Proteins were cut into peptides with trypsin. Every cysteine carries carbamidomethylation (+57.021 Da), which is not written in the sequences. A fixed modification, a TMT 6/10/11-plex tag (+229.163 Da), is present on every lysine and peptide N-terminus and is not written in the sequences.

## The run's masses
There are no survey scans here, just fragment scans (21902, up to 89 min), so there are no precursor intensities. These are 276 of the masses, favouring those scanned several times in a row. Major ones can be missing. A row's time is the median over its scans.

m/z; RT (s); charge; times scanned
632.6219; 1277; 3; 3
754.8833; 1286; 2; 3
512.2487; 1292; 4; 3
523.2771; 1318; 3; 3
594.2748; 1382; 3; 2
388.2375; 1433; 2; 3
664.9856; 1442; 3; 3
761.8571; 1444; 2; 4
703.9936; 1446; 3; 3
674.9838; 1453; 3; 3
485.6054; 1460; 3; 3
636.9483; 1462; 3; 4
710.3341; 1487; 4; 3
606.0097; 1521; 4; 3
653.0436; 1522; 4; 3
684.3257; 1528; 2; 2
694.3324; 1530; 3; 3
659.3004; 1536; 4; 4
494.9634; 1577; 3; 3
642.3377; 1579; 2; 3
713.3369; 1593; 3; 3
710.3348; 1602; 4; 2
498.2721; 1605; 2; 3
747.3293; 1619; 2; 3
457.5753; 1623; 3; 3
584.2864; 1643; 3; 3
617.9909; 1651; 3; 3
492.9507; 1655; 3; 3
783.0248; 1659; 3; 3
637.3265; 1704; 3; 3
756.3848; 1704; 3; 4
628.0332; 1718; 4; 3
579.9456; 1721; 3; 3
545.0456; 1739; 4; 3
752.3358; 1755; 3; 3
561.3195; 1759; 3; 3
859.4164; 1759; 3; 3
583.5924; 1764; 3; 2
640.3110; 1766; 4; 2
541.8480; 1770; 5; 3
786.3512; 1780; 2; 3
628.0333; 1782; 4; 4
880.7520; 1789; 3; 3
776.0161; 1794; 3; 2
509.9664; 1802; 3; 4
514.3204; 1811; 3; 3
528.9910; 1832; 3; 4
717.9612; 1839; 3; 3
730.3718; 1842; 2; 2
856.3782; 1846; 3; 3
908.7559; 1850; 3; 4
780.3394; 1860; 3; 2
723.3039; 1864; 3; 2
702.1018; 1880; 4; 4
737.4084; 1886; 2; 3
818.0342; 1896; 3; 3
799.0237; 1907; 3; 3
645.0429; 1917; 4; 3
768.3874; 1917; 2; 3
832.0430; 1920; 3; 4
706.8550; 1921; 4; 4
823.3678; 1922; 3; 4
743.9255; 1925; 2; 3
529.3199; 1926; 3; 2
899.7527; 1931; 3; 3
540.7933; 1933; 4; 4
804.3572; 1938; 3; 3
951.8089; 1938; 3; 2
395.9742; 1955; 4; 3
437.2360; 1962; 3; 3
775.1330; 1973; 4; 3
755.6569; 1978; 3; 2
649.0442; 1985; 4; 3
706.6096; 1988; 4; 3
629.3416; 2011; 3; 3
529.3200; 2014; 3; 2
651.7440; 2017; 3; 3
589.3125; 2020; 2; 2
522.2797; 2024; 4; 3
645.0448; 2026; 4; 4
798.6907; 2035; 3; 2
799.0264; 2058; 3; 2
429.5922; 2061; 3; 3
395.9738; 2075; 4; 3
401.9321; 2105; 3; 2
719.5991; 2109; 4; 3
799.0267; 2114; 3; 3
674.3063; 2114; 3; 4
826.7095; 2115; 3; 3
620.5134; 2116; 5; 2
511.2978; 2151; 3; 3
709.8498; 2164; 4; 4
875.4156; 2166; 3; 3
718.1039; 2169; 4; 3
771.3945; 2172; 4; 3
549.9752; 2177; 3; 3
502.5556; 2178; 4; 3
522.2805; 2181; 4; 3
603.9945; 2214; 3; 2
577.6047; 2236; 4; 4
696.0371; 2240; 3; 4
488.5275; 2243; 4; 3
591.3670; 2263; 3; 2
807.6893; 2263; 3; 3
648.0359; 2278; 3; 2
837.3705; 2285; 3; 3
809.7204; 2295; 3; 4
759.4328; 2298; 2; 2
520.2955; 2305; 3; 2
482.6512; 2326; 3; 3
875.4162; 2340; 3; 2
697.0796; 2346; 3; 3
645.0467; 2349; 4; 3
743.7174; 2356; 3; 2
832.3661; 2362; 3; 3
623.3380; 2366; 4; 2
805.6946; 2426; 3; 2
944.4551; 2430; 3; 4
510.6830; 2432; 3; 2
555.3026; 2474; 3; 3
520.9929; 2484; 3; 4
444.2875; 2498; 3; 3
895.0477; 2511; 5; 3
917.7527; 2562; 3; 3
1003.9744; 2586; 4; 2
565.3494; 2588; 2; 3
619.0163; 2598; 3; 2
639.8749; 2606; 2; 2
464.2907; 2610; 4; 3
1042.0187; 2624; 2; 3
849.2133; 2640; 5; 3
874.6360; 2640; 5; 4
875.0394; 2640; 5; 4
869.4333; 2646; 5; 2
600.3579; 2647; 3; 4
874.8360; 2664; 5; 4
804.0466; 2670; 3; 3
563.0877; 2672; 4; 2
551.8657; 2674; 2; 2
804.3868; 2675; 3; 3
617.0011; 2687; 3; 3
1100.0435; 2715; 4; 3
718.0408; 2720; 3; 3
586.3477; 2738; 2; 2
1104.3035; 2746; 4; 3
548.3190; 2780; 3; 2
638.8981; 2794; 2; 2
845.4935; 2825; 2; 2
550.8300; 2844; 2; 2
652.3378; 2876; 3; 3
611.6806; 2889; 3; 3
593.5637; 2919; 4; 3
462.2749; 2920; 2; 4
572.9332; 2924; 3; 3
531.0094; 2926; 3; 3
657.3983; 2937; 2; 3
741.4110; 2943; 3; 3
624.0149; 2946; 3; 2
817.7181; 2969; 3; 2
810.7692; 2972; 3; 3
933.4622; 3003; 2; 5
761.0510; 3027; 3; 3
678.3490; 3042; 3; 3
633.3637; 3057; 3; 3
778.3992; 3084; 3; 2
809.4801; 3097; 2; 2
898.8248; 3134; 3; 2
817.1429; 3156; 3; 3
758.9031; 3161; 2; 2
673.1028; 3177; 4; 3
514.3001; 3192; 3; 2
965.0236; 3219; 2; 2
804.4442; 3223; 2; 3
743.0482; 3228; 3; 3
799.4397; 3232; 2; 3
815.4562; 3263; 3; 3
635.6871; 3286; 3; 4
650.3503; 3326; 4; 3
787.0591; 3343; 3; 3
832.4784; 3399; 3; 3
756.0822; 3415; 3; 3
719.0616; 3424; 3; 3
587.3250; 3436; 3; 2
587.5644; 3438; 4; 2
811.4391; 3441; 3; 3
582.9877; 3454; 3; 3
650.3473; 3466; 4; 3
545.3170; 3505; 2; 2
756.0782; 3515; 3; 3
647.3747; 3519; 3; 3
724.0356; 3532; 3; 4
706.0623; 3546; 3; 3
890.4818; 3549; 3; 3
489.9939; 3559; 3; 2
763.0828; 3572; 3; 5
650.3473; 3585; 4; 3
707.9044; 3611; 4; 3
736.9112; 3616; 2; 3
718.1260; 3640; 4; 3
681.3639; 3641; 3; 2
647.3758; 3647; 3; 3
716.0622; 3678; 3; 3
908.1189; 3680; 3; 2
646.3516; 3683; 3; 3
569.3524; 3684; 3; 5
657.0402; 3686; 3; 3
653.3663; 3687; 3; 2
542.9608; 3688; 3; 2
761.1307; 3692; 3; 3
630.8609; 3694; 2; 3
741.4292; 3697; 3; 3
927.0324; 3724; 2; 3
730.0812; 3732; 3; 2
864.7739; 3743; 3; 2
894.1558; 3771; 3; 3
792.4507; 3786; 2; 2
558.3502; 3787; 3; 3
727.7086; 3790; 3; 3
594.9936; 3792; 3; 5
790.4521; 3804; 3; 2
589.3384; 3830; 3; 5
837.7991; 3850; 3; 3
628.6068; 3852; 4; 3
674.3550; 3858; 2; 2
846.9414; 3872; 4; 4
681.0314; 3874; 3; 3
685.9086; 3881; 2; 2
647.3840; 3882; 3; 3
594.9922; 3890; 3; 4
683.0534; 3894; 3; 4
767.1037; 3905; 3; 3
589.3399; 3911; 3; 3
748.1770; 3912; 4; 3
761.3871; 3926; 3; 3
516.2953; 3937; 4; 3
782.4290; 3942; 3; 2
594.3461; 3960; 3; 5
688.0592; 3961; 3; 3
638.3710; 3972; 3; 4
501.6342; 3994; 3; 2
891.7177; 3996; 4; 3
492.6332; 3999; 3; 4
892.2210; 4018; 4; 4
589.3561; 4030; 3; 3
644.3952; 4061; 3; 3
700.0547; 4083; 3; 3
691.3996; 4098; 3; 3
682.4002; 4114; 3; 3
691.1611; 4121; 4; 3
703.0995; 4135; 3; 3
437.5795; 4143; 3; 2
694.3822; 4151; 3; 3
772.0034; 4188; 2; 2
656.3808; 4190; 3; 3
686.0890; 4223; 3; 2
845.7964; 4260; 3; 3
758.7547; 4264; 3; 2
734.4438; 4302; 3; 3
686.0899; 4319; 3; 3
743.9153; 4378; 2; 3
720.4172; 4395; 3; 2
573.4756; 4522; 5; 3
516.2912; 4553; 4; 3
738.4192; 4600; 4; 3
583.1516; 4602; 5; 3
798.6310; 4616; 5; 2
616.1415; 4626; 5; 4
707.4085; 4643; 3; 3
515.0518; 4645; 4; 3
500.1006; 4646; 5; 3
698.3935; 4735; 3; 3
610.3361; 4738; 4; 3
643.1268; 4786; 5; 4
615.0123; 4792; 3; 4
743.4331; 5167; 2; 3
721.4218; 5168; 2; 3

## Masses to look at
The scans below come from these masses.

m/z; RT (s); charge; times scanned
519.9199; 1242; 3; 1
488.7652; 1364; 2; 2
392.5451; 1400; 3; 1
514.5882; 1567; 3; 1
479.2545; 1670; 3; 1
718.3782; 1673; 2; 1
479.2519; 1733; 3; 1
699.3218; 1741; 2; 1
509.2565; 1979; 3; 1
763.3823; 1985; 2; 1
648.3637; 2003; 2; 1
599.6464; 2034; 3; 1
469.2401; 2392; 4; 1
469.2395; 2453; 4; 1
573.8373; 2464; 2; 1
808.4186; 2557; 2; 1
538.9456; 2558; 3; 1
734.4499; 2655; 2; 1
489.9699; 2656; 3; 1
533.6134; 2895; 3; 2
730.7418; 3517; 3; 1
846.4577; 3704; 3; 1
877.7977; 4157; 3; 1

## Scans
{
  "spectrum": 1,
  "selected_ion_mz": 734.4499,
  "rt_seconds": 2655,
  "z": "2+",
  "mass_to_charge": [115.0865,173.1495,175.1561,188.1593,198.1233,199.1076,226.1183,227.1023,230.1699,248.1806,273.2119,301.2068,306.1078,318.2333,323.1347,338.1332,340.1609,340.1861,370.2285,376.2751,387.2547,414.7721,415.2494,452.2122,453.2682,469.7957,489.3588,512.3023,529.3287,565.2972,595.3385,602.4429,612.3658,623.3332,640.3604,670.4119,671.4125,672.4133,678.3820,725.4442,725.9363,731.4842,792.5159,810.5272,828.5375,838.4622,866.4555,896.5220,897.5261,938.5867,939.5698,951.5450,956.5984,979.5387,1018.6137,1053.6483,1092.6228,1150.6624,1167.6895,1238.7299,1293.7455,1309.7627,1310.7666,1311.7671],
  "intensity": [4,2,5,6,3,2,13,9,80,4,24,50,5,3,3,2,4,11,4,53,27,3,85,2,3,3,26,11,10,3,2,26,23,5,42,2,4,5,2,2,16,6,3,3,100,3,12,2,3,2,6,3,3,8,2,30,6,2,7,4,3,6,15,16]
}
Peak annotations:
| m/z | ion |
|---|---|
| 376.2751 | y1 |
| 489.3588 | y2 |
| 602.4429 | y3 |
| 731.4842 | y4 |
| 828.5375 | y5 |
| 414.7721 | y5++ |
| 956.5984 | y6 |
| 1053.6483 | y7 |
| 1167.6895 | y8 |
| 301.2068 | b1 |
| 415.2494 | b2 |
| 512.3023 | b3 |
| 640.3604 | b4 |
| 866.4555 | b6 |
| 979.5387 | b7 |
| 1092.6228 | b8 |
| 810.5272 | y5-H2O |
| 938.5867 | y6-H2O |
| 939.5698 | y6-NH3 |
| 469.7957 | y6-H2O++ |
| 1150.6624 | y8-NH3 |
| 623.3332 | b4-NH3 |
| 273.2119 | a1 |
| 387.2547 | a2 |
| 612.3658 | a4 |
| 838.4622 | a6 |
| 951.5450 | a7 |
| 725.4442 | prec-H2O++ |
| 725.9363 | prec-NH3++ |
| 198.1233 | internal-PQ-CO |
| 199.1076 | internal-PE-CO |
| 226.1183 | internal-PQ |
| 227.1023 | internal-PE |
| 340.1609 | internal-NPQ |
| 340.1861 | internal-PEL |
| 452.2122 | internal-PQPE |
| 453.2682 | internal-PELL |
| 565.2972 | internal-PQPEL |
| 678.3820 | internal-PQPELL |
| 230.1699 | tag ion |
Suggested sequence: ANPQPELLK [0.99]

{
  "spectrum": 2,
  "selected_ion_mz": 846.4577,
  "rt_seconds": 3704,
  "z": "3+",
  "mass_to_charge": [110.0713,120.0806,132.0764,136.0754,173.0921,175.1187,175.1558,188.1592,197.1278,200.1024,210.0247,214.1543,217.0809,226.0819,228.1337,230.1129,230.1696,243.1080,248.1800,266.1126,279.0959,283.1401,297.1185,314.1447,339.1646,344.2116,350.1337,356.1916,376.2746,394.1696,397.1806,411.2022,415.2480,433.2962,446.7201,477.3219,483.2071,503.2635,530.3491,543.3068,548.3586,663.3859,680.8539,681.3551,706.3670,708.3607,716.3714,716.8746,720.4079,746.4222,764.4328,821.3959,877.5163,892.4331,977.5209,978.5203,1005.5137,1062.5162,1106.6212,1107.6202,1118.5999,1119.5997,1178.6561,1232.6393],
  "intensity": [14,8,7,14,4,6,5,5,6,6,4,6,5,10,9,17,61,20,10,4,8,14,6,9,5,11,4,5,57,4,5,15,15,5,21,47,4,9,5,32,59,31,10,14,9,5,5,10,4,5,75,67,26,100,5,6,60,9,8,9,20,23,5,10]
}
Peak annotations:
| m/z | ion |
|---|---|
| 376.2746 | y1 |
| 477.3219 | y2 |
| 548.3586 | y3 |
| 663.3859 | y4 |
| 764.4328 | y5 |
| 877.5163 | y6 |
| 1106.6212 | y8 |
| 344.2116 | b1 |
| 415.2480 | b2 |
| 543.3068 | b3 |
| 706.3670 | b4 |
| 821.3959 | b5 |
| 892.4331 | b6 |
| 1005.5137 | b7 |
| 1118.5999 | b8 |
| 1232.6393 | b9 |
| 530.3491 | y3-H2O |
| 746.4222 | y5-H2O |
| 977.5209 | a7 |
| 173.0921 | internal-AT |
| 200.1024 | internal-AQ |
| 217.0809 | internal-TD |
| 228.1337 | internal-LN |
| 230.1129 | internal-TQ |
| 243.1080 | internal-NQ |
| 279.0959 | internal-YD |
| 314.1447 | internal-NQA |
| 350.1337 | internal-YDA |
| 356.1916 | internal-LNQ |
| 136.0754 | imm. Y |
| 230.1696 | tag ion |
| 978.5203 | a7 isotope |
| 1107.6202 | y8 isotope |
| 1119.5997 | b8 isotope |
Suggested sequence: NAQYDALLNQATQITDATK [0.99]

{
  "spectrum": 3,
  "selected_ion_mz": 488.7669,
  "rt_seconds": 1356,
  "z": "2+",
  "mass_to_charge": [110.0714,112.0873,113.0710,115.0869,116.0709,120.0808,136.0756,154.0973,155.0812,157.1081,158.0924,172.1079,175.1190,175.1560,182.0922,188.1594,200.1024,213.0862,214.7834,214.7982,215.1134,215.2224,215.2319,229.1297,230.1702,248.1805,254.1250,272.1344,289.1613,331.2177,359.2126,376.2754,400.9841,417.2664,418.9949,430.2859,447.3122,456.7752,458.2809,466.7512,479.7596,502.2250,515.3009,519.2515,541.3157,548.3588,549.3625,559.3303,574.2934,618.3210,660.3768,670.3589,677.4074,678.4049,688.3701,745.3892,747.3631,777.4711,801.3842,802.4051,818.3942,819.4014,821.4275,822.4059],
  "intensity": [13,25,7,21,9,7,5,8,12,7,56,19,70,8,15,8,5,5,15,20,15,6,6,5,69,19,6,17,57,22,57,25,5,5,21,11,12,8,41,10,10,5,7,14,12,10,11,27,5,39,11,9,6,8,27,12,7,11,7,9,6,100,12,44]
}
Peak annotations:
| m/z | ion |
|---|---|
| 175.1190 | y1 |
| 289.1613 | y3 |
| 519.2515 | y5 |
| 618.3210 | y6 |
| 359.2126 | b1 |
| 458.2809 | b2 |
| 559.3303 | b3 |
| 688.3701 | b4 |
| 745.3892 | b5 |
| 157.1081 | y1-H2O |
| 158.0924 | y1-NH3 |
| 215.1134 | y2-NH3 |
| 272.1344 | y3-NH3 |
| 502.2250 | y5-NH3 |
| 541.3157 | b3-H2O |
| 670.3589 | b4-H2O |
| 331.2177 | a1 |
| 430.2859 | a2 |
| 660.3768 | a4 |
| 479.7596 | prec-H2O++ |
| 112.0873 | imm. R-NH3 |
| 230.1702 | tag ion |
Suggested sequence: EVTEGGR [0.98]

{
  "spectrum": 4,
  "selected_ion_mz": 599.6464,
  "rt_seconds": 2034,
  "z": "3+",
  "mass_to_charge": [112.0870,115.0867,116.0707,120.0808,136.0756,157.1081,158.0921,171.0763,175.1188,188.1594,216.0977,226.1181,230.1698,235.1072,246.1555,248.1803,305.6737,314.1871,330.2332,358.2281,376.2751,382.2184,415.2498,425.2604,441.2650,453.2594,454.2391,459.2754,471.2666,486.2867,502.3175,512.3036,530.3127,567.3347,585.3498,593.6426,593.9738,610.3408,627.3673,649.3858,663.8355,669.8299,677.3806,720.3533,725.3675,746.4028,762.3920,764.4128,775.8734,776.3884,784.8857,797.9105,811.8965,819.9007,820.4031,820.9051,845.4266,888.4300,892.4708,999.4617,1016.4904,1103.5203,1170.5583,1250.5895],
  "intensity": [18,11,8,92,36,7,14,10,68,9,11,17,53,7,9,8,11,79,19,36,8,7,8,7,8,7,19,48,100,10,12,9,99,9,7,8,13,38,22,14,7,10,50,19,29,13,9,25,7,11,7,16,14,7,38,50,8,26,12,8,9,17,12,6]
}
Peak annotations:
| m/z | ion |
|---|---|
| 175.1188 | y1 |
| 246.1555 | y2 |
| 471.2666 | y4 |
| 627.3673 | y5 |
| 314.1871 | y5++ |
| 669.8299 | y11++ |
| 720.3533 | y12++ |
| 358.2281 | b1 |
| 459.2754 | b2 |
| 530.3127 | b3 |
| 677.3806 | b4 |
| 764.4128 | b5 |
| 892.4708 | b6 |
| 1170.5583 | b8 |
| 663.8355 | b9++ |
| 776.3884 | b11++ |
| 157.1081 | y1-H2O |
| 158.0921 | y1-NH3 |
| 453.2594 | y4-H2O |
| 454.2391 | y4-NH3 |
| 610.3408 | y5-NH3 |
| 305.6737 | y5-NH3++ |
| 725.3675 | y6-NH3 |
| 888.4300 | y7-NH3 |
| 1016.4904 | y8-NH3 |
| 1103.5203 | y9-NH3 |
| 1250.5895 | y10-NH3 |
| 441.2650 | b2-H2O |
| 512.3036 | b3-H2O |
| 746.4028 | b5-H2O |
| 330.2332 | a1 |
| 502.3175 | a3 |
| 649.3858 | a4 |
| 593.6426 | prec-H2O+++ |
| 593.9738 | prec-NH3+++ |
| 216.0977 | internal-SQ |
| 226.1181 | internal-PQ |
| 235.1072 | internal-FS |
| 382.2184 | internal-RPQ |
| 112.0870 | imm. R-NH3 |
| 120.0808 | imm. F |
| 136.0756 | imm. Y |
| 230.1698 | tag ion |
Suggested sequence: QTAFSQYDRPQAR [0.99]

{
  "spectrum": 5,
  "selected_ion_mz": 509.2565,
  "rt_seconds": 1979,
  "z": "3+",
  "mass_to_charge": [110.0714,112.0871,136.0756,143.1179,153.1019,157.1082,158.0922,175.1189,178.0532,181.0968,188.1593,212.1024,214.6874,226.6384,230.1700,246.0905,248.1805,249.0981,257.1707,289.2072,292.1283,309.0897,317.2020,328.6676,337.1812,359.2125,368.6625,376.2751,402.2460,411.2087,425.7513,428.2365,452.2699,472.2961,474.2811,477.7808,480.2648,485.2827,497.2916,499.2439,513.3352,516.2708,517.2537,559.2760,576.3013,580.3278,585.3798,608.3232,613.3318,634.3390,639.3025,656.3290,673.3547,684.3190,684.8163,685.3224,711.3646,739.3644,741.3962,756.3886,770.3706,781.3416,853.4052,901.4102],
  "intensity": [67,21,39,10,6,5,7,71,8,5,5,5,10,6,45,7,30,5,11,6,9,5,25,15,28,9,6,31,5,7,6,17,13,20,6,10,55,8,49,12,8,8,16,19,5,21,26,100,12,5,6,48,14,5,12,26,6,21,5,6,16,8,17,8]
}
Peak annotations:
| m/z | ion |
|---|---|
| 175.1189 | y1 |
| 576.3013 | y4 |
| 673.3547 | y5 |
| 337.1812 | y5++ |
| 317.2020 | b1 |
| 480.2648 | b2 |
| 608.3232 | b3 |
| 739.3644 | b4 |
| 853.4052 | b5 |
| 157.1082 | y1-H2O |
| 158.0922 | y1-NH3 |
| 428.2365 | y3-NH3 |
| 559.2760 | y4-NH3 |
| 656.3290 | y5-NH3 |
| 328.6676 | y5-NH3++ |
| 770.3706 | y6-NH3 |
| 901.4102 | y7-NH3 |
| 289.2072 | a1 |
| 452.2699 | a2 |
| 580.3278 | a3 |
| 711.3646 | a4 |
| 212.1024 | internal-NP |
| 246.0905 | internal-MN |
| 292.1283 | internal-YQ |
| 499.2439 | internal-PMNR |
| 112.0871 | imm. R-NH3 |
| 136.0756 | imm. Y |
| 230.1700 | tag ion |
Suggested sequence: SYQMNPMNRR [0.99]

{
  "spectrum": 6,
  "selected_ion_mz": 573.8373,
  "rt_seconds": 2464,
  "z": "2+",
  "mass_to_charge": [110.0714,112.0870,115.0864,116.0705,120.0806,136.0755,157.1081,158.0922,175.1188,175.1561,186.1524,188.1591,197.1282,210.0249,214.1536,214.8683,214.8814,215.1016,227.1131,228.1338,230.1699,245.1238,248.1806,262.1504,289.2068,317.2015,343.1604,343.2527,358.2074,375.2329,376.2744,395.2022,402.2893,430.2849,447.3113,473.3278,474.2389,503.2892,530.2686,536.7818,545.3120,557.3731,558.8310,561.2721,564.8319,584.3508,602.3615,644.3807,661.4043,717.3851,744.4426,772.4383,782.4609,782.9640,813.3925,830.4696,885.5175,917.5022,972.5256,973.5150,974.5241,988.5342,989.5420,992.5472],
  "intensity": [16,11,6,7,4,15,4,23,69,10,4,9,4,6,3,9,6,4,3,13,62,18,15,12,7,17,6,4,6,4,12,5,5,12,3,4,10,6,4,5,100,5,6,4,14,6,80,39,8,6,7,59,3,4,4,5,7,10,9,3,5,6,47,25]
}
Peak annotations:
| m/z | ion |
|---|---|
| 175.1188 | y1 |
| 262.1504 | y2 |
| 375.2329 | y3 |
| 503.2892 | y4 |
| 602.3615 | y5 |
| 717.3851 | y6 |
| 830.4696 | y7 |
| 317.2015 | b1 |
| 430.2849 | b2 |
| 545.3120 | b3 |
| 644.3807 | b4 |
| 772.4383 | b5 |
| 885.5175 | b6 |
| 157.1081 | y1-H2O |
| 158.0922 | y1-NH3 |
| 245.1238 | y2-NH3 |
| 358.2074 | y3-NH3 |
| 584.3508 | y5-H2O |
| 289.2068 | a1 |
| 402.2893 | a2 |
| 744.4426 | a5 |
| 564.8319 | prec-H2O++ |
| 215.1016 | internal-DV |
| 228.1338 | internal-VQ |
| 343.1604 | internal-DVQ |
| 112.0870 | imm. R-NH3 |
| 230.1699 | tag ion |
Suggested sequence: SIDVQISR [0.99]

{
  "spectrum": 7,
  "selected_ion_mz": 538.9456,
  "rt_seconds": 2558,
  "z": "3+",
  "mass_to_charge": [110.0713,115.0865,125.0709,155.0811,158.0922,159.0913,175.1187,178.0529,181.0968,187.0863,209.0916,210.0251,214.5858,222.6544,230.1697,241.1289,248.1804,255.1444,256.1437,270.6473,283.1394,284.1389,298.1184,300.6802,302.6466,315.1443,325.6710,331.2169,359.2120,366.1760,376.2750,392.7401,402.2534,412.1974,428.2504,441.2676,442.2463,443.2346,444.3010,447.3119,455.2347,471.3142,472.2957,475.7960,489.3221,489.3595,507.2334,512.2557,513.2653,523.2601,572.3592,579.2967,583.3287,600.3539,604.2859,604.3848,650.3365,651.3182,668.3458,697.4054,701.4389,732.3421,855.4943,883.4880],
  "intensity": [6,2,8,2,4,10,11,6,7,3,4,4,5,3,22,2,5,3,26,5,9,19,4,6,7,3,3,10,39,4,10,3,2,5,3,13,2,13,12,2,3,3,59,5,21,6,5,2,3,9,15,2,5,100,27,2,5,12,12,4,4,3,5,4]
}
Peak annotations:
| m/z | ion |
|---|---|
| 175.1187 | y1 |
| 507.2334 | y4 |
| 604.2859 | y5 |
| 302.6466 | y5++ |
| 732.3421 | y6 |
| 359.2120 | b1 |
| 472.2957 | b2 |
| 600.3539 | b3 |
| 697.4054 | b4 |
| 883.4880 | b5 |
| 158.0922 | y1-NH3 |
| 443.2346 | y4-CH4SO |
| 270.6473 | y5-CH4SO++ |
| 668.3458 | y6-CH4SO |
| 583.3287 | b3-NH3 |
| 331.2169 | a1 |
| 444.3010 | a2 |
| 572.3592 | a3 |
| 855.4943 | a5 |
| 155.0811 | internal-PG |
| 256.1437 | internal-PW-CO |
| 283.1394 | internal-QPG |
| 284.1389 | internal-PW |
| 315.1443 | internal-WQ |
| 412.1974 | internal-QPW |
| 159.0913 | imm. W |
| 230.1697 | tag ion |
Suggested sequence: EIQPWQPGQM(+15.99)R [0.99]

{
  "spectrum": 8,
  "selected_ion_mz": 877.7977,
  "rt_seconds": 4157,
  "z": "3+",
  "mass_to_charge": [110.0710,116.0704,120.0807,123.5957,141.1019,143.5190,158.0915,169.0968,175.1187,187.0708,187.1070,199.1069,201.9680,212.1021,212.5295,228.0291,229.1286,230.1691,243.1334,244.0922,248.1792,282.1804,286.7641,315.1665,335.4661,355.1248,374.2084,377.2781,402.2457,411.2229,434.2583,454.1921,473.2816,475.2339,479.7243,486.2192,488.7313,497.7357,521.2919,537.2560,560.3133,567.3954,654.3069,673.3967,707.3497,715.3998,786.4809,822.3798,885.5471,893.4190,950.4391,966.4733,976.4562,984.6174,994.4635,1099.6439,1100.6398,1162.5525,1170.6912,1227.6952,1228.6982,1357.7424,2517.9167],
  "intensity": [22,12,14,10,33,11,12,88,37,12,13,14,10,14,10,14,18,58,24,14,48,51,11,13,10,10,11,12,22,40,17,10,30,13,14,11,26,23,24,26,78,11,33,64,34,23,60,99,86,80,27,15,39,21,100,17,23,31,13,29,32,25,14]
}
Peak annotations:
| m/z | ion |
|---|---|
| 175.1187 | y1 |
| 402.2457 | y4 |
| 473.2816 | y5 |
| 560.3133 | y6 |
| 673.3967 | y7 |
| 786.4809 | y8 |
| 885.5471 | y9 |
| 984.6174 | y10 |
| 1099.6439 | y11 |
| 1170.6912 | y12 |
| 1227.6952 | y13 |
| 434.2583 | b2 |
| 521.2919 | b3 |
| 707.3497 | b5 |
| 822.3798 | b6 |
| 893.4190 | b7 |
| 994.4635 | b8 |
| 1162.5525 | b10 |
| 158.0915 | y1-NH3 |
| 229.1286 | y2-NH3 |
| 976.4562 | b8-H2O |
| 966.4733 | a8 |
| 141.1019 | internal-PA-CO |
| 169.0968 | internal-PA |
| 187.0708 | internal-GE |
| 199.1069 | internal-TP |
| 243.1334 | internal-LE |
| 244.0922 | internal-GAD |
| 282.1804 | internal-PAL |
| 315.1665 | internal-SAGV |
| 411.2229 | internal-PALE |
| 120.0807 | imm. F |
| 230.1691 | tag ion |
| 1100.6398 | y11 isotope |
| 1228.6982 | y13 isotope |
Suggested sequence: GFSGEDATPALEGADVVLISAGVAR [0.99]

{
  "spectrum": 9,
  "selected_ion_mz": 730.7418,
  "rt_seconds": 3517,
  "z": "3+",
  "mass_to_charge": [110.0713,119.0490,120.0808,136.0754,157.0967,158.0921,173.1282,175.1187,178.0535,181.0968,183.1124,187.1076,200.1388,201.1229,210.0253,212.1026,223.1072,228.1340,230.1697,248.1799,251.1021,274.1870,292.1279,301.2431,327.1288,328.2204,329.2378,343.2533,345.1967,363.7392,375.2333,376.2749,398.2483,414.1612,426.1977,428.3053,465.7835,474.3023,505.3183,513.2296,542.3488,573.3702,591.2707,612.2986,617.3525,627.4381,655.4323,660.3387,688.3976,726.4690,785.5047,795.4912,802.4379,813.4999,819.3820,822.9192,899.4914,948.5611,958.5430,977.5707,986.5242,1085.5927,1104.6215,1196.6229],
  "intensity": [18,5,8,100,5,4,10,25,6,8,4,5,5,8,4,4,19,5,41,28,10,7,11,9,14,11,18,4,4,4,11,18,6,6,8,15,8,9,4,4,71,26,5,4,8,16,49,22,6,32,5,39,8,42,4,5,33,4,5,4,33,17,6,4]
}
Peak annotations:
| m/z | ion |
|---|---|
| 175.1187 | y1 |
| 375.2333 | y3 |
| 474.3023 | y4 |
| 573.3702 | y5 |
| 688.3976 | y6 |
| 802.4379 | y7 |
| 899.4914 | y8 |
| 986.5242 | y9 |
| 1085.5927 | y10 |
| 329.2378 | b1 |
| 428.3053 | b2 |
| 542.3488 | b3 |
| 655.4323 | b4 |
| 726.4690 | b5 |
| 813.4999 | b6 |
| 1104.6215 | b8 |
| 158.0921 | y1-NH3 |
| 1196.6229 | y11-NH3 |
| 795.4912 | b6-H2O |
| 301.2431 | a1 |
| 627.4381 | a4 |
| 785.5047 | a6 |
| 173.1282 | internal-SI-CO |
| 183.1124 | internal-SI-H2O |
| 187.1076 | internal-VS |
| 200.1388 | internal-NI-CO |
| 201.1229 | internal-SI |
| 212.1026 | internal-PN |
| 223.1072 | internal-SY-CO |
| 228.1340 | internal-NI |
| 251.1021 | internal-SY |
| 292.1279 | internal-YQ |
| 327.1288 | internal-PND |
| 414.1612 | internal-SPND |
| 426.1977 | internal-PNDV |
| 612.2986 | internal-PNDVVS |
| 136.0754 | imm. Y |
| 230.1697 | tag ion |
Suggested sequence: VVNIASYQVSPNDVVSIR at M+1 [0.99]

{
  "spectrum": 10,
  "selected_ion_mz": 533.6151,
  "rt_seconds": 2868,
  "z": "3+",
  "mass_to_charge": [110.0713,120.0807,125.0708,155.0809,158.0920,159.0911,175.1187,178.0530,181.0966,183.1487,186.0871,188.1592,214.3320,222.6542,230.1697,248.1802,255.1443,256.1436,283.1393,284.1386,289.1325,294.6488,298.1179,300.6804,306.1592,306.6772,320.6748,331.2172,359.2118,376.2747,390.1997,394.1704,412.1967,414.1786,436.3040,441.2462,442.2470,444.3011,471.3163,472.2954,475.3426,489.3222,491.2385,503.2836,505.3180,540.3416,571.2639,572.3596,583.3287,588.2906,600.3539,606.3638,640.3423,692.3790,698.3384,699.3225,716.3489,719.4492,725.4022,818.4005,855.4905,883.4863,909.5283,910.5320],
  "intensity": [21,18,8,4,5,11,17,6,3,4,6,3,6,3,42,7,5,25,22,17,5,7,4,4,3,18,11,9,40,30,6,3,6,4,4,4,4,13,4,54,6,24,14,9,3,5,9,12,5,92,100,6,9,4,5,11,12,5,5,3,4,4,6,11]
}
Compared with scan 7, this peptide measures about 15.99 Da lighter. Shared peaks include scan 7's b1, b2, b3, b5 and y1. Shifted by that mass, divided by the ion's charge: scan 7's y4 to 491.2385, y5 to 588.2906, y5++ to 294.6488, y6 to 716.3489.
Peak annotations:
| m/z | ion |
|---|---|
| 175.1187 | y1 |
| 306.1592 | y2 |
| 491.2385 | y4 |
| 588.2906 | y5 |
| 294.6488 | y5++ |
| 716.3489 | y6 |
| 359.2118 | b1 |
| 472.2954 | b2 |
| 600.3539 | b3 |
| 883.4863 | b5 |
| 158.0920 | y1-NH3 |
| 289.1325 | y2-NH3 |
| 571.2639 | y5-NH3 |
| 699.3225 | y6-NH3 |
| 583.3287 | b3-NH3 |
| 331.2172 | a1 |
| 444.3011 | a2 |
| 572.3596 | a3 |
| 855.4905 | a5 |
| 155.0809 | internal-PG |
| 186.0871 | internal-GQ |
| 256.1436 | internal-PW-CO |
| 283.1393 | internal-QPG |
| 284.1386 | internal-PW |
| 412.1967 | internal-QPW |
| 414.1786 | internal-PGQM |
| 159.0911 | imm. W |
| 230.1697 | tag ion |
Suggested sequence: EIQPWQPGQMR [0.99]

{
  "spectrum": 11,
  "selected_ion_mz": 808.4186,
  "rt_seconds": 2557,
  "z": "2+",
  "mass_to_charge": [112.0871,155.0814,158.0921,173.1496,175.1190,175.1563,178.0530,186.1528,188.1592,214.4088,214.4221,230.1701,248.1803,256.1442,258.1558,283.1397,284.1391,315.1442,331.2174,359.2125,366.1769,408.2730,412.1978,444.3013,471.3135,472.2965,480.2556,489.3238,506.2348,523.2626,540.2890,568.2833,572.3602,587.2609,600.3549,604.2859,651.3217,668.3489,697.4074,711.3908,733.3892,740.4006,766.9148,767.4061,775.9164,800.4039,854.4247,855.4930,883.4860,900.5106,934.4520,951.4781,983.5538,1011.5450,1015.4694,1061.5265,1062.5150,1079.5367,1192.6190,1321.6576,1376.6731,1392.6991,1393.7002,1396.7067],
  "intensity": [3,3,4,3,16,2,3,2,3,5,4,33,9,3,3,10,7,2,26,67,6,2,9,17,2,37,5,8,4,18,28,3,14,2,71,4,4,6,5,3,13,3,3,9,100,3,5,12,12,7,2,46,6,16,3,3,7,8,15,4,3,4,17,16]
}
Peak annotations:
| m/z | ion |
|---|---|
| 175.1190 | y1 |
| 604.2859 | y5 |
| 1015.4694 | y8 |
| 359.2125 | b1 |
| 472.2965 | b2 |
| 600.3549 | b3 |
| 697.4074 | b4 |
| 883.4860 | b5 |
| 1011.5450 | b6 |
| 158.0921 | y1-NH3 |
| 258.1558 | y2-CH4SO |
| 540.2890 | y5-CH4SO |
| 587.2609 | y5-NH3 |
| 668.3489 | y6-CH4SO |
| 854.4247 | y7-CH4SO |
| 951.4781 | y8-CH4SO |
| 1079.5367 | y9-CH4SO |
| 1192.6190 | y10-CH4SO |
| 331.2174 | a1 |
| 444.3013 | a2 |
| 572.3602 | a3 |
| 855.4930 | a5 |
| 983.5538 | a6 |
| 775.9164 | prec-CH4SO++ |
| 283.1397 | internal-QPG |
| 412.1978 | internal-QPW |
| 112.0871 | imm. R-NH3 |
| 230.1701 | tag ion |
Suggested sequence: EIQPWQPGQM(+15.99)R at M+1 [0.80]; alternatively EIQPWQP(+15.99)GQMR at M+1 [0.15]

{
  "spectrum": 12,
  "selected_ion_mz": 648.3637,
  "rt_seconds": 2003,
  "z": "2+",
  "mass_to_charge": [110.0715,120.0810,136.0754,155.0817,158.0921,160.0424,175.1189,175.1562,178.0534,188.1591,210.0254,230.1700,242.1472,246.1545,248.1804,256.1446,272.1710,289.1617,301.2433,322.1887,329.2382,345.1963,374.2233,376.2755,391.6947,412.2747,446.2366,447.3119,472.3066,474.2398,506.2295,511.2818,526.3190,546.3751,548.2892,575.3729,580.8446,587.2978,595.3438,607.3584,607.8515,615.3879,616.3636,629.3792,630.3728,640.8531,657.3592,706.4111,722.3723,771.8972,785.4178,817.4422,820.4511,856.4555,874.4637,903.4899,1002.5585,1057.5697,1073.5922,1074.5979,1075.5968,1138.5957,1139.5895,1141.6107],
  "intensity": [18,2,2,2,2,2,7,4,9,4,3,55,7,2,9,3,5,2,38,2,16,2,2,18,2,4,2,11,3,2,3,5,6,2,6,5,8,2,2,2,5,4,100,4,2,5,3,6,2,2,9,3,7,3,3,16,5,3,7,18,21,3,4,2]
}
Peak annotations:
| m/z | ion |
|---|---|
| 376.2755 | y1 |
| 447.3119 | y2 |
| 575.3729 | y3 |
| 706.4111 | y4 |
| 820.4511 | y5 |
| 329.2382 | b1 |
| 345.1963 | y4-NH3++ |
| 903.4899 | y6-CH4SO |
| 412.2747 | b2-CH4SO |
| 526.3190 | b3-CH4SO |
| 657.3592 | b4-CH4SO |
| 785.4178 | b5-CH4SO |
| 856.4555 | b6-CH4SO |
| 301.2433 | a1 |
| 616.3636 | prec-CH4SO++ |
| 230.1700 | tag ion |
Suggested sequence: VM(+15.99)NMQAK [0.99]

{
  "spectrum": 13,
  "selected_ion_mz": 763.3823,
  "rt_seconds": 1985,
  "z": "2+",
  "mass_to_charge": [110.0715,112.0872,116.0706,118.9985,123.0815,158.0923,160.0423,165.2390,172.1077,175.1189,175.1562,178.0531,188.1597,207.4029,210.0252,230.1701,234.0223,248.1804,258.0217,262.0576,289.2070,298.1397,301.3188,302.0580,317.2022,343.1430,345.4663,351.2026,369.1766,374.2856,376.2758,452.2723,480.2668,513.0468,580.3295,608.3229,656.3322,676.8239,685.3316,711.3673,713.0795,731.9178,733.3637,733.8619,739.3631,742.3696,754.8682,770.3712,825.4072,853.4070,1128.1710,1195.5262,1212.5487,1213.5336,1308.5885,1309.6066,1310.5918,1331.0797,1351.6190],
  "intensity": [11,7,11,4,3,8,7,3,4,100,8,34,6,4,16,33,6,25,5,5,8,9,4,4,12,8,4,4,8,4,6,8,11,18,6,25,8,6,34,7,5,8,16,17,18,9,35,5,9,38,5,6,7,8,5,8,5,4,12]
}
Same neutral mass as scan 5, at another charge and at about the same time. Shared peaks include that scan's b1, b2, b3, b4, b5 and y1.
Peak annotations:
| m/z | ion |
|---|---|
| 175.1189 | y1 |
| 317.2022 | b1 |
| 480.2668 | b2 |
| 608.3229 | b3 |
| 739.3631 | b4 |
| 853.4070 | b5 |
| 158.0923 | y1-NH3 |
| 656.3322 | y5-NH3 |
| 770.3712 | y6-NH3 |
| 289.2070 | a1 |
| 452.2723 | a2 |
| 580.3295 | a3 |
| 711.3673 | a4 |
| 825.4072 | a5 |
| 754.8682 | prec-NH3++ |
| 343.1430 | internal-MNP |
| 112.0872 | imm. R-NH3 |
| 230.1701 | tag ion |
Suggested sequence: SYQMNPMNRR [0.99]

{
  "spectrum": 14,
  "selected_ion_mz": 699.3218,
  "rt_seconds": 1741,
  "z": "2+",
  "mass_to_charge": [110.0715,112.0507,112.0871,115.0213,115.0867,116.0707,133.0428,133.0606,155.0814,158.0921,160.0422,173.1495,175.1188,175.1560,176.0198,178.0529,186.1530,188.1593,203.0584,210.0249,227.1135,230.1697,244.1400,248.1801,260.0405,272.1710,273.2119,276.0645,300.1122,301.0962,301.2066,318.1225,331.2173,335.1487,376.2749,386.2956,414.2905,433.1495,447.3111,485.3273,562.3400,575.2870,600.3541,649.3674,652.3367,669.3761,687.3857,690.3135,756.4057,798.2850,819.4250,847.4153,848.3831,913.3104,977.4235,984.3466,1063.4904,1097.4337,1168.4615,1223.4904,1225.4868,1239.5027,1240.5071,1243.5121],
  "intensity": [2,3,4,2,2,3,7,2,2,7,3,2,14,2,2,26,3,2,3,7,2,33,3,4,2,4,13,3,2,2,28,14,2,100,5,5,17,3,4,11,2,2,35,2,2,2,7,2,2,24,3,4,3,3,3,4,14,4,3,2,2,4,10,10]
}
Peak annotations:
| m/z | ion |
|---|---|
| 175.1188 | y1 |
| 335.1487 | y2 |
| 798.2850 | y6 |
| 913.3104 | y7 |
| 984.3466 | y8 |
| 1097.4337 | y9 |
| 301.2066 | b1 |
| 414.2905 | b2 |
| 485.3273 | b3 |
| 600.3541 | b4 |
| 687.3857 | b5 |
| 847.4153 | b6 |
| 1063.4904 | b8 |
| 158.0921 | y1-NH3 |
| 318.1225 | y2-NH3 |
| 433.1495 | y3-NH3 |
| 669.3761 | b5-H2O |
| 273.2119 | a1 |
| 386.2956 | a2 |
| 819.4250 | a6 |
| 690.3135 | prec-H2O++ |
| 276.0645 | internal-DC |
| 112.0871 | imm. R-NH3 |
| 133.0428 | imm. C(cam) |
| 230.1697 | tag ion |
Suggested sequence: ALADSCTDCR [0.99]

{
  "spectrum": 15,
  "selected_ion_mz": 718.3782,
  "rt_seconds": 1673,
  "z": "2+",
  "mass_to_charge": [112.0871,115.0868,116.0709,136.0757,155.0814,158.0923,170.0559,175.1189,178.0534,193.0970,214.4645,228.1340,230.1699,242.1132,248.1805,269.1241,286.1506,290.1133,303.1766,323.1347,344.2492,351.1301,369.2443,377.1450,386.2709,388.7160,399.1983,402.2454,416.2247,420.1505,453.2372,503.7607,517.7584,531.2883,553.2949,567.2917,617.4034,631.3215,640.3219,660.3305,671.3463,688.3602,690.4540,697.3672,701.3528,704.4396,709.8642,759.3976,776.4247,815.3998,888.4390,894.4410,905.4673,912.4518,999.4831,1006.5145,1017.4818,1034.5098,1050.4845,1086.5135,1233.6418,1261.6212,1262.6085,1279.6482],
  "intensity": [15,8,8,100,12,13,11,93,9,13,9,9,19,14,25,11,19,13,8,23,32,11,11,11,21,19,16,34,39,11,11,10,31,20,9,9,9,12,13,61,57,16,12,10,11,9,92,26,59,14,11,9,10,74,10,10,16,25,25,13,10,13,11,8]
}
Peak annotations:
| m/z | ion |
|---|---|
| 175.1189 | y1 |
| 303.1766 | y2 |
| 402.2454 | y3 |
| 531.2883 | y4 |
| 660.3305 | y5 |
| 1050.4845 | y8 |
| 386.2709 | b1 |
| 776.4247 | b4 |
| 388.7160 | b4++ |
| 905.4673 | b5 |
| 453.2372 | b5++ |
| 1034.5098 | b6 |
| 517.7584 | b6++ |
| 567.2917 | b7++ |
| 631.3215 | b8++ |
| 158.0923 | y1-NH3 |
| 286.1506 | y2-NH3 |
| 759.3976 | b4-NH3 |
| 888.4390 | b5-NH3 |
| 1017.4818 | b6-NH3 |
| 1006.5145 | a6 |
| 709.8642 | prec-NH3++ |
| 228.1340 | internal-VQ |
| 112.0871 | imm. R-NH3 |
| 230.1699 | tag ion |
Suggested sequence: RFQDEEVQR [0.99]

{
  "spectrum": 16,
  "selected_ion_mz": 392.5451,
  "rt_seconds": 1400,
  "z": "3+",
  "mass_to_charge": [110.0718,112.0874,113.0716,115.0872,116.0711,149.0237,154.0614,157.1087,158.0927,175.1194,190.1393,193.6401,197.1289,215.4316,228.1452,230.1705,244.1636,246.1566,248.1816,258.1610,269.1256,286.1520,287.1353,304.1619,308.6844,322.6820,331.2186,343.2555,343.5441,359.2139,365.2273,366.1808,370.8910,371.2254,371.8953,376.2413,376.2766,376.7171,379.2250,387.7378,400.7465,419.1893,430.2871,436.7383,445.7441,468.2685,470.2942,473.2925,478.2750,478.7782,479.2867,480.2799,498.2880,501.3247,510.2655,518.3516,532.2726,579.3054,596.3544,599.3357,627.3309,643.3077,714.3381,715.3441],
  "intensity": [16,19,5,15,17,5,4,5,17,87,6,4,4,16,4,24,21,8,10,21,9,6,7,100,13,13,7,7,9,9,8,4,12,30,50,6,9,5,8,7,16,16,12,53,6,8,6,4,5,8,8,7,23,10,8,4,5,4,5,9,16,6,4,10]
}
Peak annotations:
| m/z | ion |
|---|---|
| 175.1194 | y1 |
| 304.1619 | y2 |
| 419.1893 | y3 |
| 532.2726 | y4 |
| 359.2139 | b1 |
| 258.1610 | b2++ |
| 322.6820 | b3++ |
| 379.2250 | b4++ |
| 436.7383 | b5++ |
| 157.1087 | y1-H2O |
| 158.0927 | y1-NH3 |
| 286.1520 | y2-H2O |
| 287.1353 | y2-NH3 |
| 643.3077 | y5-H2O |
| 498.2880 | b2-NH3 |
| 627.3309 | b3-NH3 |
| 331.2186 | a1 |
| 112.0874 | imm. R-NH3 |
| 230.1705 | tag ion |
Suggested sequence: ERELDER [0.99]

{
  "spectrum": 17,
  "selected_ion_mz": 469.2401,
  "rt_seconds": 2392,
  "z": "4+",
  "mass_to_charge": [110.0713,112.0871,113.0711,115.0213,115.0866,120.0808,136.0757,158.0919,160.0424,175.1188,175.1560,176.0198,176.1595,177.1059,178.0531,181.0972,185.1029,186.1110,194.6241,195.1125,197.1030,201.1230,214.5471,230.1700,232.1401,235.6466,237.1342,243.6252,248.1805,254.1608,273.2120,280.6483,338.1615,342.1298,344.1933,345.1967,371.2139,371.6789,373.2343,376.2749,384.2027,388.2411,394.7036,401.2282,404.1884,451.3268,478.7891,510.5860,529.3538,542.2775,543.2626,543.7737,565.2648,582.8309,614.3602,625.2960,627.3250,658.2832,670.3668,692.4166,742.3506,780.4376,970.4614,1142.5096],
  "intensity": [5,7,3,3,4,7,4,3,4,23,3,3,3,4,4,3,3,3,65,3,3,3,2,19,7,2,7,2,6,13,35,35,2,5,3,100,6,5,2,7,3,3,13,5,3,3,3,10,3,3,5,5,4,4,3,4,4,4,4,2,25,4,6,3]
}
Peak annotations:
| m/z | ion |
|---|---|
| 175.1188 | y1 |
| 388.2411 | y3 |
| 194.6241 | y3++ |
| 280.6483 | y5++ |
| 338.1615 | y6++ |
| 394.7036 | y7++ |
| 565.2648 | y10++ |
| 510.5860 | y13+++ |
| 345.1967 | b1 |
| 543.7737 | b7++ |
| 158.0919 | y1-NH3 |
| 371.2139 | y3-NH3 |
| 186.1110 | y3-NH3++ |
| 243.6252 | y4-NH3++ |
| 542.2775 | y5-H2O |
| 543.2626 | y5-NH3 |
| 658.2832 | y6-NH3 |
| 254.1608 | internal-PR |
| 342.1298 | internal-PED |
| 401.2282 | internal-PRF |
| 627.3250 | internal-PRFPE |
| 742.3506 | internal-PRFPED |
| 112.0871 | imm. R-NH3 |
| 120.0808 | imm. F |
| 230.1700 | tag ion |
Suggested sequence: DPRFPEDLDGDGRR [0.99]

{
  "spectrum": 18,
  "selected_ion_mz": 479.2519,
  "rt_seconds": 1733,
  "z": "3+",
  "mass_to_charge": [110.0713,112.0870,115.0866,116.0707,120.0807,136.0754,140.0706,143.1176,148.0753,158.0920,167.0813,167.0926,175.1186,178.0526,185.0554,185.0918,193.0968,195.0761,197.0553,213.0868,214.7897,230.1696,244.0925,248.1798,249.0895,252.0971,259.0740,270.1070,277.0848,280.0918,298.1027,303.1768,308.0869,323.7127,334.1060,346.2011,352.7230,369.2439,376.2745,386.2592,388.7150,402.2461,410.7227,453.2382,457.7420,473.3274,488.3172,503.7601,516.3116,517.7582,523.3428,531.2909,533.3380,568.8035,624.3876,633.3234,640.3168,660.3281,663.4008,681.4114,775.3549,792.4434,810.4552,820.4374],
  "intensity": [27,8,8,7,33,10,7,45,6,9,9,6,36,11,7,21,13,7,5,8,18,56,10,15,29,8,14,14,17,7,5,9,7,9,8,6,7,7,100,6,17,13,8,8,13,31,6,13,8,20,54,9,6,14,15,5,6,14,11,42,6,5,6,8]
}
Same neutral mass as scan 15, in a different charge state. The peaks in common include scan 15's b4++, b5++, b6++, y1, y2, y3, y4 and y5.
Peak annotations:
| m/z | ion |
|---|---|
| 175.1186 | y1 |
| 303.1768 | y2 |
| 402.2461 | y3 |
| 531.2909 | y4 |
| 660.3281 | y5 |
| 775.3549 | y6 |
| 533.3380 | b2 |
| 388.7150 | b4++ |
| 453.2382 | b5++ |
| 517.7582 | b6++ |
| 158.0920 | y1-NH3 |
| 516.3116 | b2-NH3 |
| 112.0870 | imm. R-NH3 |
| 120.0807 | imm. F |
| 230.1696 | tag ion |
Suggested sequence: RFQDEEVQR [0.90]

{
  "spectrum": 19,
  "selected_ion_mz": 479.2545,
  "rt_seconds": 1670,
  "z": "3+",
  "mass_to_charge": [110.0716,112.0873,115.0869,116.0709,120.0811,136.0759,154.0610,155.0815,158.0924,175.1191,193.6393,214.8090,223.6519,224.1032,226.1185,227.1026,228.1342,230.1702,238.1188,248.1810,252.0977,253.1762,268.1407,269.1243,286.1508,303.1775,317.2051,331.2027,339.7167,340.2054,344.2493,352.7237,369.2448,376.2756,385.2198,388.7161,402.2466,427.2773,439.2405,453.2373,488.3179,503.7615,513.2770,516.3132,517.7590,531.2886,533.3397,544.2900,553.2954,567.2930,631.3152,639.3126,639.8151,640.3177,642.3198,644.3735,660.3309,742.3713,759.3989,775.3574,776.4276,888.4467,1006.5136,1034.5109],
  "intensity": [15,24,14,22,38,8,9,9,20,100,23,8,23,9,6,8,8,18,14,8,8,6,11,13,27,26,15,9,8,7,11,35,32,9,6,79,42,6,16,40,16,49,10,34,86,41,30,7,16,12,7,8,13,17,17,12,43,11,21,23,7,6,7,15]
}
Same neutral mass as scan 15, in a different charge state and at about the same time. Shared peaks include scan 15's b6, b6++, b7++, y1, y2, y3, y4 and y5.
Peak annotations:
| m/z | ion |
|---|---|
| 175.1191 | y1 |
| 303.1775 | y2 |
| 402.2466 | y3 |
| 531.2886 | y4 |
| 660.3309 | y5 |
| 775.3574 | y6 |
| 193.6393 | b1++ |
| 533.3397 | b2 |
| 331.2027 | b3++ |
| 776.4276 | b4 |
| 388.7161 | b4++ |
| 453.2373 | b5++ |
| 1034.5109 | b6 |
| 517.7590 | b6++ |
| 567.2930 | b7++ |
| 158.0924 | y1-NH3 |
| 286.1508 | y2-NH3 |
| 385.2198 | y3-NH3 |
| 513.2770 | y4-H2O |
| 642.3198 | y5-H2O |
| 516.3132 | b2-NH3 |
| 644.3735 | b3-NH3 |
| 759.3989 | b4-NH3 |
| 888.4467 | b5-NH3 |
| 1006.5136 | a6 |
| 228.1342 | internal-VQ |
| 112.0873 | imm. R-NH3 |
| 120.0811 | imm. F |
| 230.1702 | tag ion |
Suggested sequence: RFQDEEVQR [0.99]

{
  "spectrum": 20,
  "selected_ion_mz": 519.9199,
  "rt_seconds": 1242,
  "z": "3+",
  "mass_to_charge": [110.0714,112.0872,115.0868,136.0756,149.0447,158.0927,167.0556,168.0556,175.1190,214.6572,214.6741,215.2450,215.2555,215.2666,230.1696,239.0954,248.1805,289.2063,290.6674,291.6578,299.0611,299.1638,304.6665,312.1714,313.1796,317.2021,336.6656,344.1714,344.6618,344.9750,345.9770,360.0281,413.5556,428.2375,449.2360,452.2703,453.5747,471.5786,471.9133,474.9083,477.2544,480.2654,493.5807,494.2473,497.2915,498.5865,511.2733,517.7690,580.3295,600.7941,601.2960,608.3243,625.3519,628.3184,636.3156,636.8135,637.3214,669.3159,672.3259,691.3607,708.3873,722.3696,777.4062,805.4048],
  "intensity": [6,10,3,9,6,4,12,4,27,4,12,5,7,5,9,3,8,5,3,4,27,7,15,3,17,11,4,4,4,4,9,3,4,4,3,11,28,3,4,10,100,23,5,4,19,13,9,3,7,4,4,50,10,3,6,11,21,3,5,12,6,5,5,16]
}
Against scan 13, the neutral mass is about 31.99 Da heavier. The peaks in common include scan 13's b1, b2, b3 and y1.
Peak annotations:
| m/z | ion |
|---|---|
| 175.1190 | y1 |
| 317.2021 | b1 |
| 480.2654 | b2 |
| 608.3243 | b3 |
| 158.0927 | y1-NH3 |
| 428.2375 | y3-NH3 |
| 625.3519 | y5-CH4SO |
| 672.3259 | y5-NH3 |
| 336.6656 | y5-NH3++ |
| 691.3607 | b4-CH4SO |
| 805.4048 | b5-CH4SO |
| 289.2063 | a1 |
| 452.2703 | a2 |
| 580.3295 | a3 |
| 498.5865 | prec-CH4SO+++ |
| 112.0872 | imm. R-NH3 |
| 136.0756 | imm. Y |
| 230.1696 | tag ion |
Suggested sequence: SYQM(+15.99)NPM(+15.99)NRR [0.90]

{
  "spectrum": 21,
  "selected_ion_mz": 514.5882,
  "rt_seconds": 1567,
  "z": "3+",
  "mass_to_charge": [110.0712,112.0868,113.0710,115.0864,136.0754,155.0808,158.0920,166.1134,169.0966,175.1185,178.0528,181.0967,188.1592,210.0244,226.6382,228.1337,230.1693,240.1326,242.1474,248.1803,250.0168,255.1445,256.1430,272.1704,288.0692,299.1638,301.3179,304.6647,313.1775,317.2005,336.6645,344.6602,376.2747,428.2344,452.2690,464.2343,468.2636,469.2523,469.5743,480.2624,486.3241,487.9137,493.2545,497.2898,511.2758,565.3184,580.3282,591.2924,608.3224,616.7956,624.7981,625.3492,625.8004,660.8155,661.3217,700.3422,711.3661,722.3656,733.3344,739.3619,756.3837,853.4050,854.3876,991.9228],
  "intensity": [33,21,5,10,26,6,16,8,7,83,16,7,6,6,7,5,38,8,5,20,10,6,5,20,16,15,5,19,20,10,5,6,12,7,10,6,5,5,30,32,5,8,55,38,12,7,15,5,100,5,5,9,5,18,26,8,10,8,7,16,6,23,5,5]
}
Against scan 20, the neutral mass is about 16.00 Da lighter. Shared peaks include scan 20's b1, b2, b3 and y1.
Peak annotations:
| m/z | ion |
|---|---|
| 175.1185 | y1 |
| 166.1134 | y2++ |
| 317.2005 | b1 |
| 480.2624 | b2 |
| 608.3224 | b3 |
| 739.3619 | b4 |
| 853.4050 | b5 |
| 158.0920 | y1-NH3 |
| 428.2344 | y3-NH3 |
| 625.3492 | y5-CH4SO |
| 336.6645 | y5-NH3++ |
| 591.2924 | b3-NH3 |
| 452.2690 | a2 |
| 580.3282 | a3 |
| 711.3661 | a4 |
| 493.2545 | prec-CH4SO+++ |
| 112.0868 | imm. R-NH3 |
| 136.0754 | imm. Y |
| 230.1693 | tag ion |
Suggested sequence: SYQMNPM(+15.99)NRR [0.98]

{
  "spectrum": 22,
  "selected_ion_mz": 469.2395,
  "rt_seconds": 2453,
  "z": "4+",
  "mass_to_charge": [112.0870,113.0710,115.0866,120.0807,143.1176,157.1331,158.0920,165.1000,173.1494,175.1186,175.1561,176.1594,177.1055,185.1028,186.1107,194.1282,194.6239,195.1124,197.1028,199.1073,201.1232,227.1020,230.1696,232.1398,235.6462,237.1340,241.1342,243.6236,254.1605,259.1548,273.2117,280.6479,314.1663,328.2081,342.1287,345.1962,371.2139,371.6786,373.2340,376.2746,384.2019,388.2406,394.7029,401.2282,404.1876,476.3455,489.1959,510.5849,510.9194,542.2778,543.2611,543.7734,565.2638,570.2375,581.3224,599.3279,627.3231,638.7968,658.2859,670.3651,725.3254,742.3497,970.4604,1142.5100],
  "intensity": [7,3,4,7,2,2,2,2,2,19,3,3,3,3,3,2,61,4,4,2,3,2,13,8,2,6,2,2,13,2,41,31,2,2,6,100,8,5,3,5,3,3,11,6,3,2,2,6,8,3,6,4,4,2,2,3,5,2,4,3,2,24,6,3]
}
Same precursor as scan 17. Shared peaks include that scan's b7++, y1, y3, y3++, y5++, y7++, y10++ and y13+++.
Peak annotations:
| m/z | ion |
|---|---|
| 175.1186 | y1 |
| 388.2406 | y3 |
| 194.6239 | y3++ |
| 280.6479 | y5++ |
| 394.7029 | y7++ |
| 565.2638 | y10++ |
| 638.7968 | y11++ |
| 510.5849 | y13+++ |
| 345.1962 | b1 |
| 543.7734 | b7++ |
| 158.0920 | y1-NH3 |
| 371.2139 | y3-NH3 |
| 186.1107 | y3-NH3++ |
| 243.6236 | y4-NH3++ |
| 542.2778 | y5-H2O |
| 543.2611 | y5-NH3 |
| 658.2859 | y6-NH3 |
| 581.3224 | b3-NH3 |
| 199.1073 | internal-PE-CO |
| 227.1020 | internal-PE |
| 254.1605 | internal-PR |
| 342.1287 | internal-PED |
| 401.2282 | internal-PRF |
| 489.1959 | internal-FPED |
| 570.2375 | internal-PEDLD |
| 627.3231 | internal-PRFPE |
| 742.3497 | internal-PRFPED |
| 112.0870 | imm. R-NH3 |
| 120.0807 | imm. F |
| 230.1696 | tag ion |
| 510.9194 | y13+++ isotope |
Suggested sequence: DPRFPEDLDGDGRR [0.99]

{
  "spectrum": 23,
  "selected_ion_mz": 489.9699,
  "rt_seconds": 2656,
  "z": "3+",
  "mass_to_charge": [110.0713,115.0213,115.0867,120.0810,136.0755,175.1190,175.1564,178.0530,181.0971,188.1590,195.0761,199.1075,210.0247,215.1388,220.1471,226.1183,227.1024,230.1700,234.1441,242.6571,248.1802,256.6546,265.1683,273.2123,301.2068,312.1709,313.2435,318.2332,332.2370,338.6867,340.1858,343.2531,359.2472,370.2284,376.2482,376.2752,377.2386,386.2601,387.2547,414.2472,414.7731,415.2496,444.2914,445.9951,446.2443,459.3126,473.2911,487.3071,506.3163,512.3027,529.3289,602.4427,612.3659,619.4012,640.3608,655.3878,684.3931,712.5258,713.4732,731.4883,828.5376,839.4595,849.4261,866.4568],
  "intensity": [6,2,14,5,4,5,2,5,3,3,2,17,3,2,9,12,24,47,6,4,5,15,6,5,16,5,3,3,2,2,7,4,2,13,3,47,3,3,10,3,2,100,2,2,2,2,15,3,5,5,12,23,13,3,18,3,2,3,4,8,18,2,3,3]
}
Same neutral mass as scan 1, in a different charge state and at about the same time. Recurring here: scan 1's b3, b4, b6, y1, y3, y4, y5 and y5++.
Peak annotations:
| m/z | ion |
|---|---|
| 376.2752 | y1 |
| 602.4427 | y3 |
| 731.4883 | y4 |
| 828.5376 | y5 |
| 414.7731 | y5++ |
| 301.2068 | b1 |
| 415.2496 | b2 |
| 512.3027 | b3 |
| 640.3608 | b4 |
| 866.4568 | b6 |
| 359.2472 | y1-NH3 |
| 713.4732 | y4-H2O |
| 849.4261 | b6-NH3 |
| 273.2123 | a1 |
| 387.2547 | a2 |
| 612.3659 | a4 |
| 199.1075 | internal-PE-CO |
| 226.1183 | internal-PQ |
| 227.1024 | internal-PE |
| 340.1858 | internal-PEL |
| 230.1700 | tag ion |
Suggested sequence: ANPQPELLK [0.99]

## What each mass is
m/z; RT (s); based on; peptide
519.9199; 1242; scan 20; SYQM(+15.99)NPM(+15.99)NRR
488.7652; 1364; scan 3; EVTEGGR
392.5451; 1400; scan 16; ERELDER
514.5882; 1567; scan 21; SYQMNPM(+15.99)NRR
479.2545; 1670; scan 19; RFQDEEVQR
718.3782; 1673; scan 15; RFQDEEVQR
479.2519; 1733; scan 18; RFQDEEVQR
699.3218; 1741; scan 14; ALADSCTDCR
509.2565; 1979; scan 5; SYQMNPMNRR
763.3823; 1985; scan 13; SYQMNPMNRR
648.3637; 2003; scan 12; VM(+15.99)NMQAK
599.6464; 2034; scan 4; QTAFSQYDRPQAR
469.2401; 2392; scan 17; DPRFPEDLDGDGRR
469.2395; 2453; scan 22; DPRFPEDLDGDGRR
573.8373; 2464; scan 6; SIDVQISR
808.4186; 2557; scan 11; EIQPWQPGQM(+15.99)R at M+1 (site uncertain)
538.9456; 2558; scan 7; EIQPWQPGQM(+15.99)R
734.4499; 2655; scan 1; ANPQPELLK
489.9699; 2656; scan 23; ANPQPELLK
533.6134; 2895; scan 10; EIQPWQPGQMR
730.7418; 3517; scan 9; VVNIASYQVSPNDVVSIR at M+1
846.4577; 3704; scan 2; NAQYDALLNQATQITDATK
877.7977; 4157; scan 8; GFSGEDATPALEGADVVLISAGVAR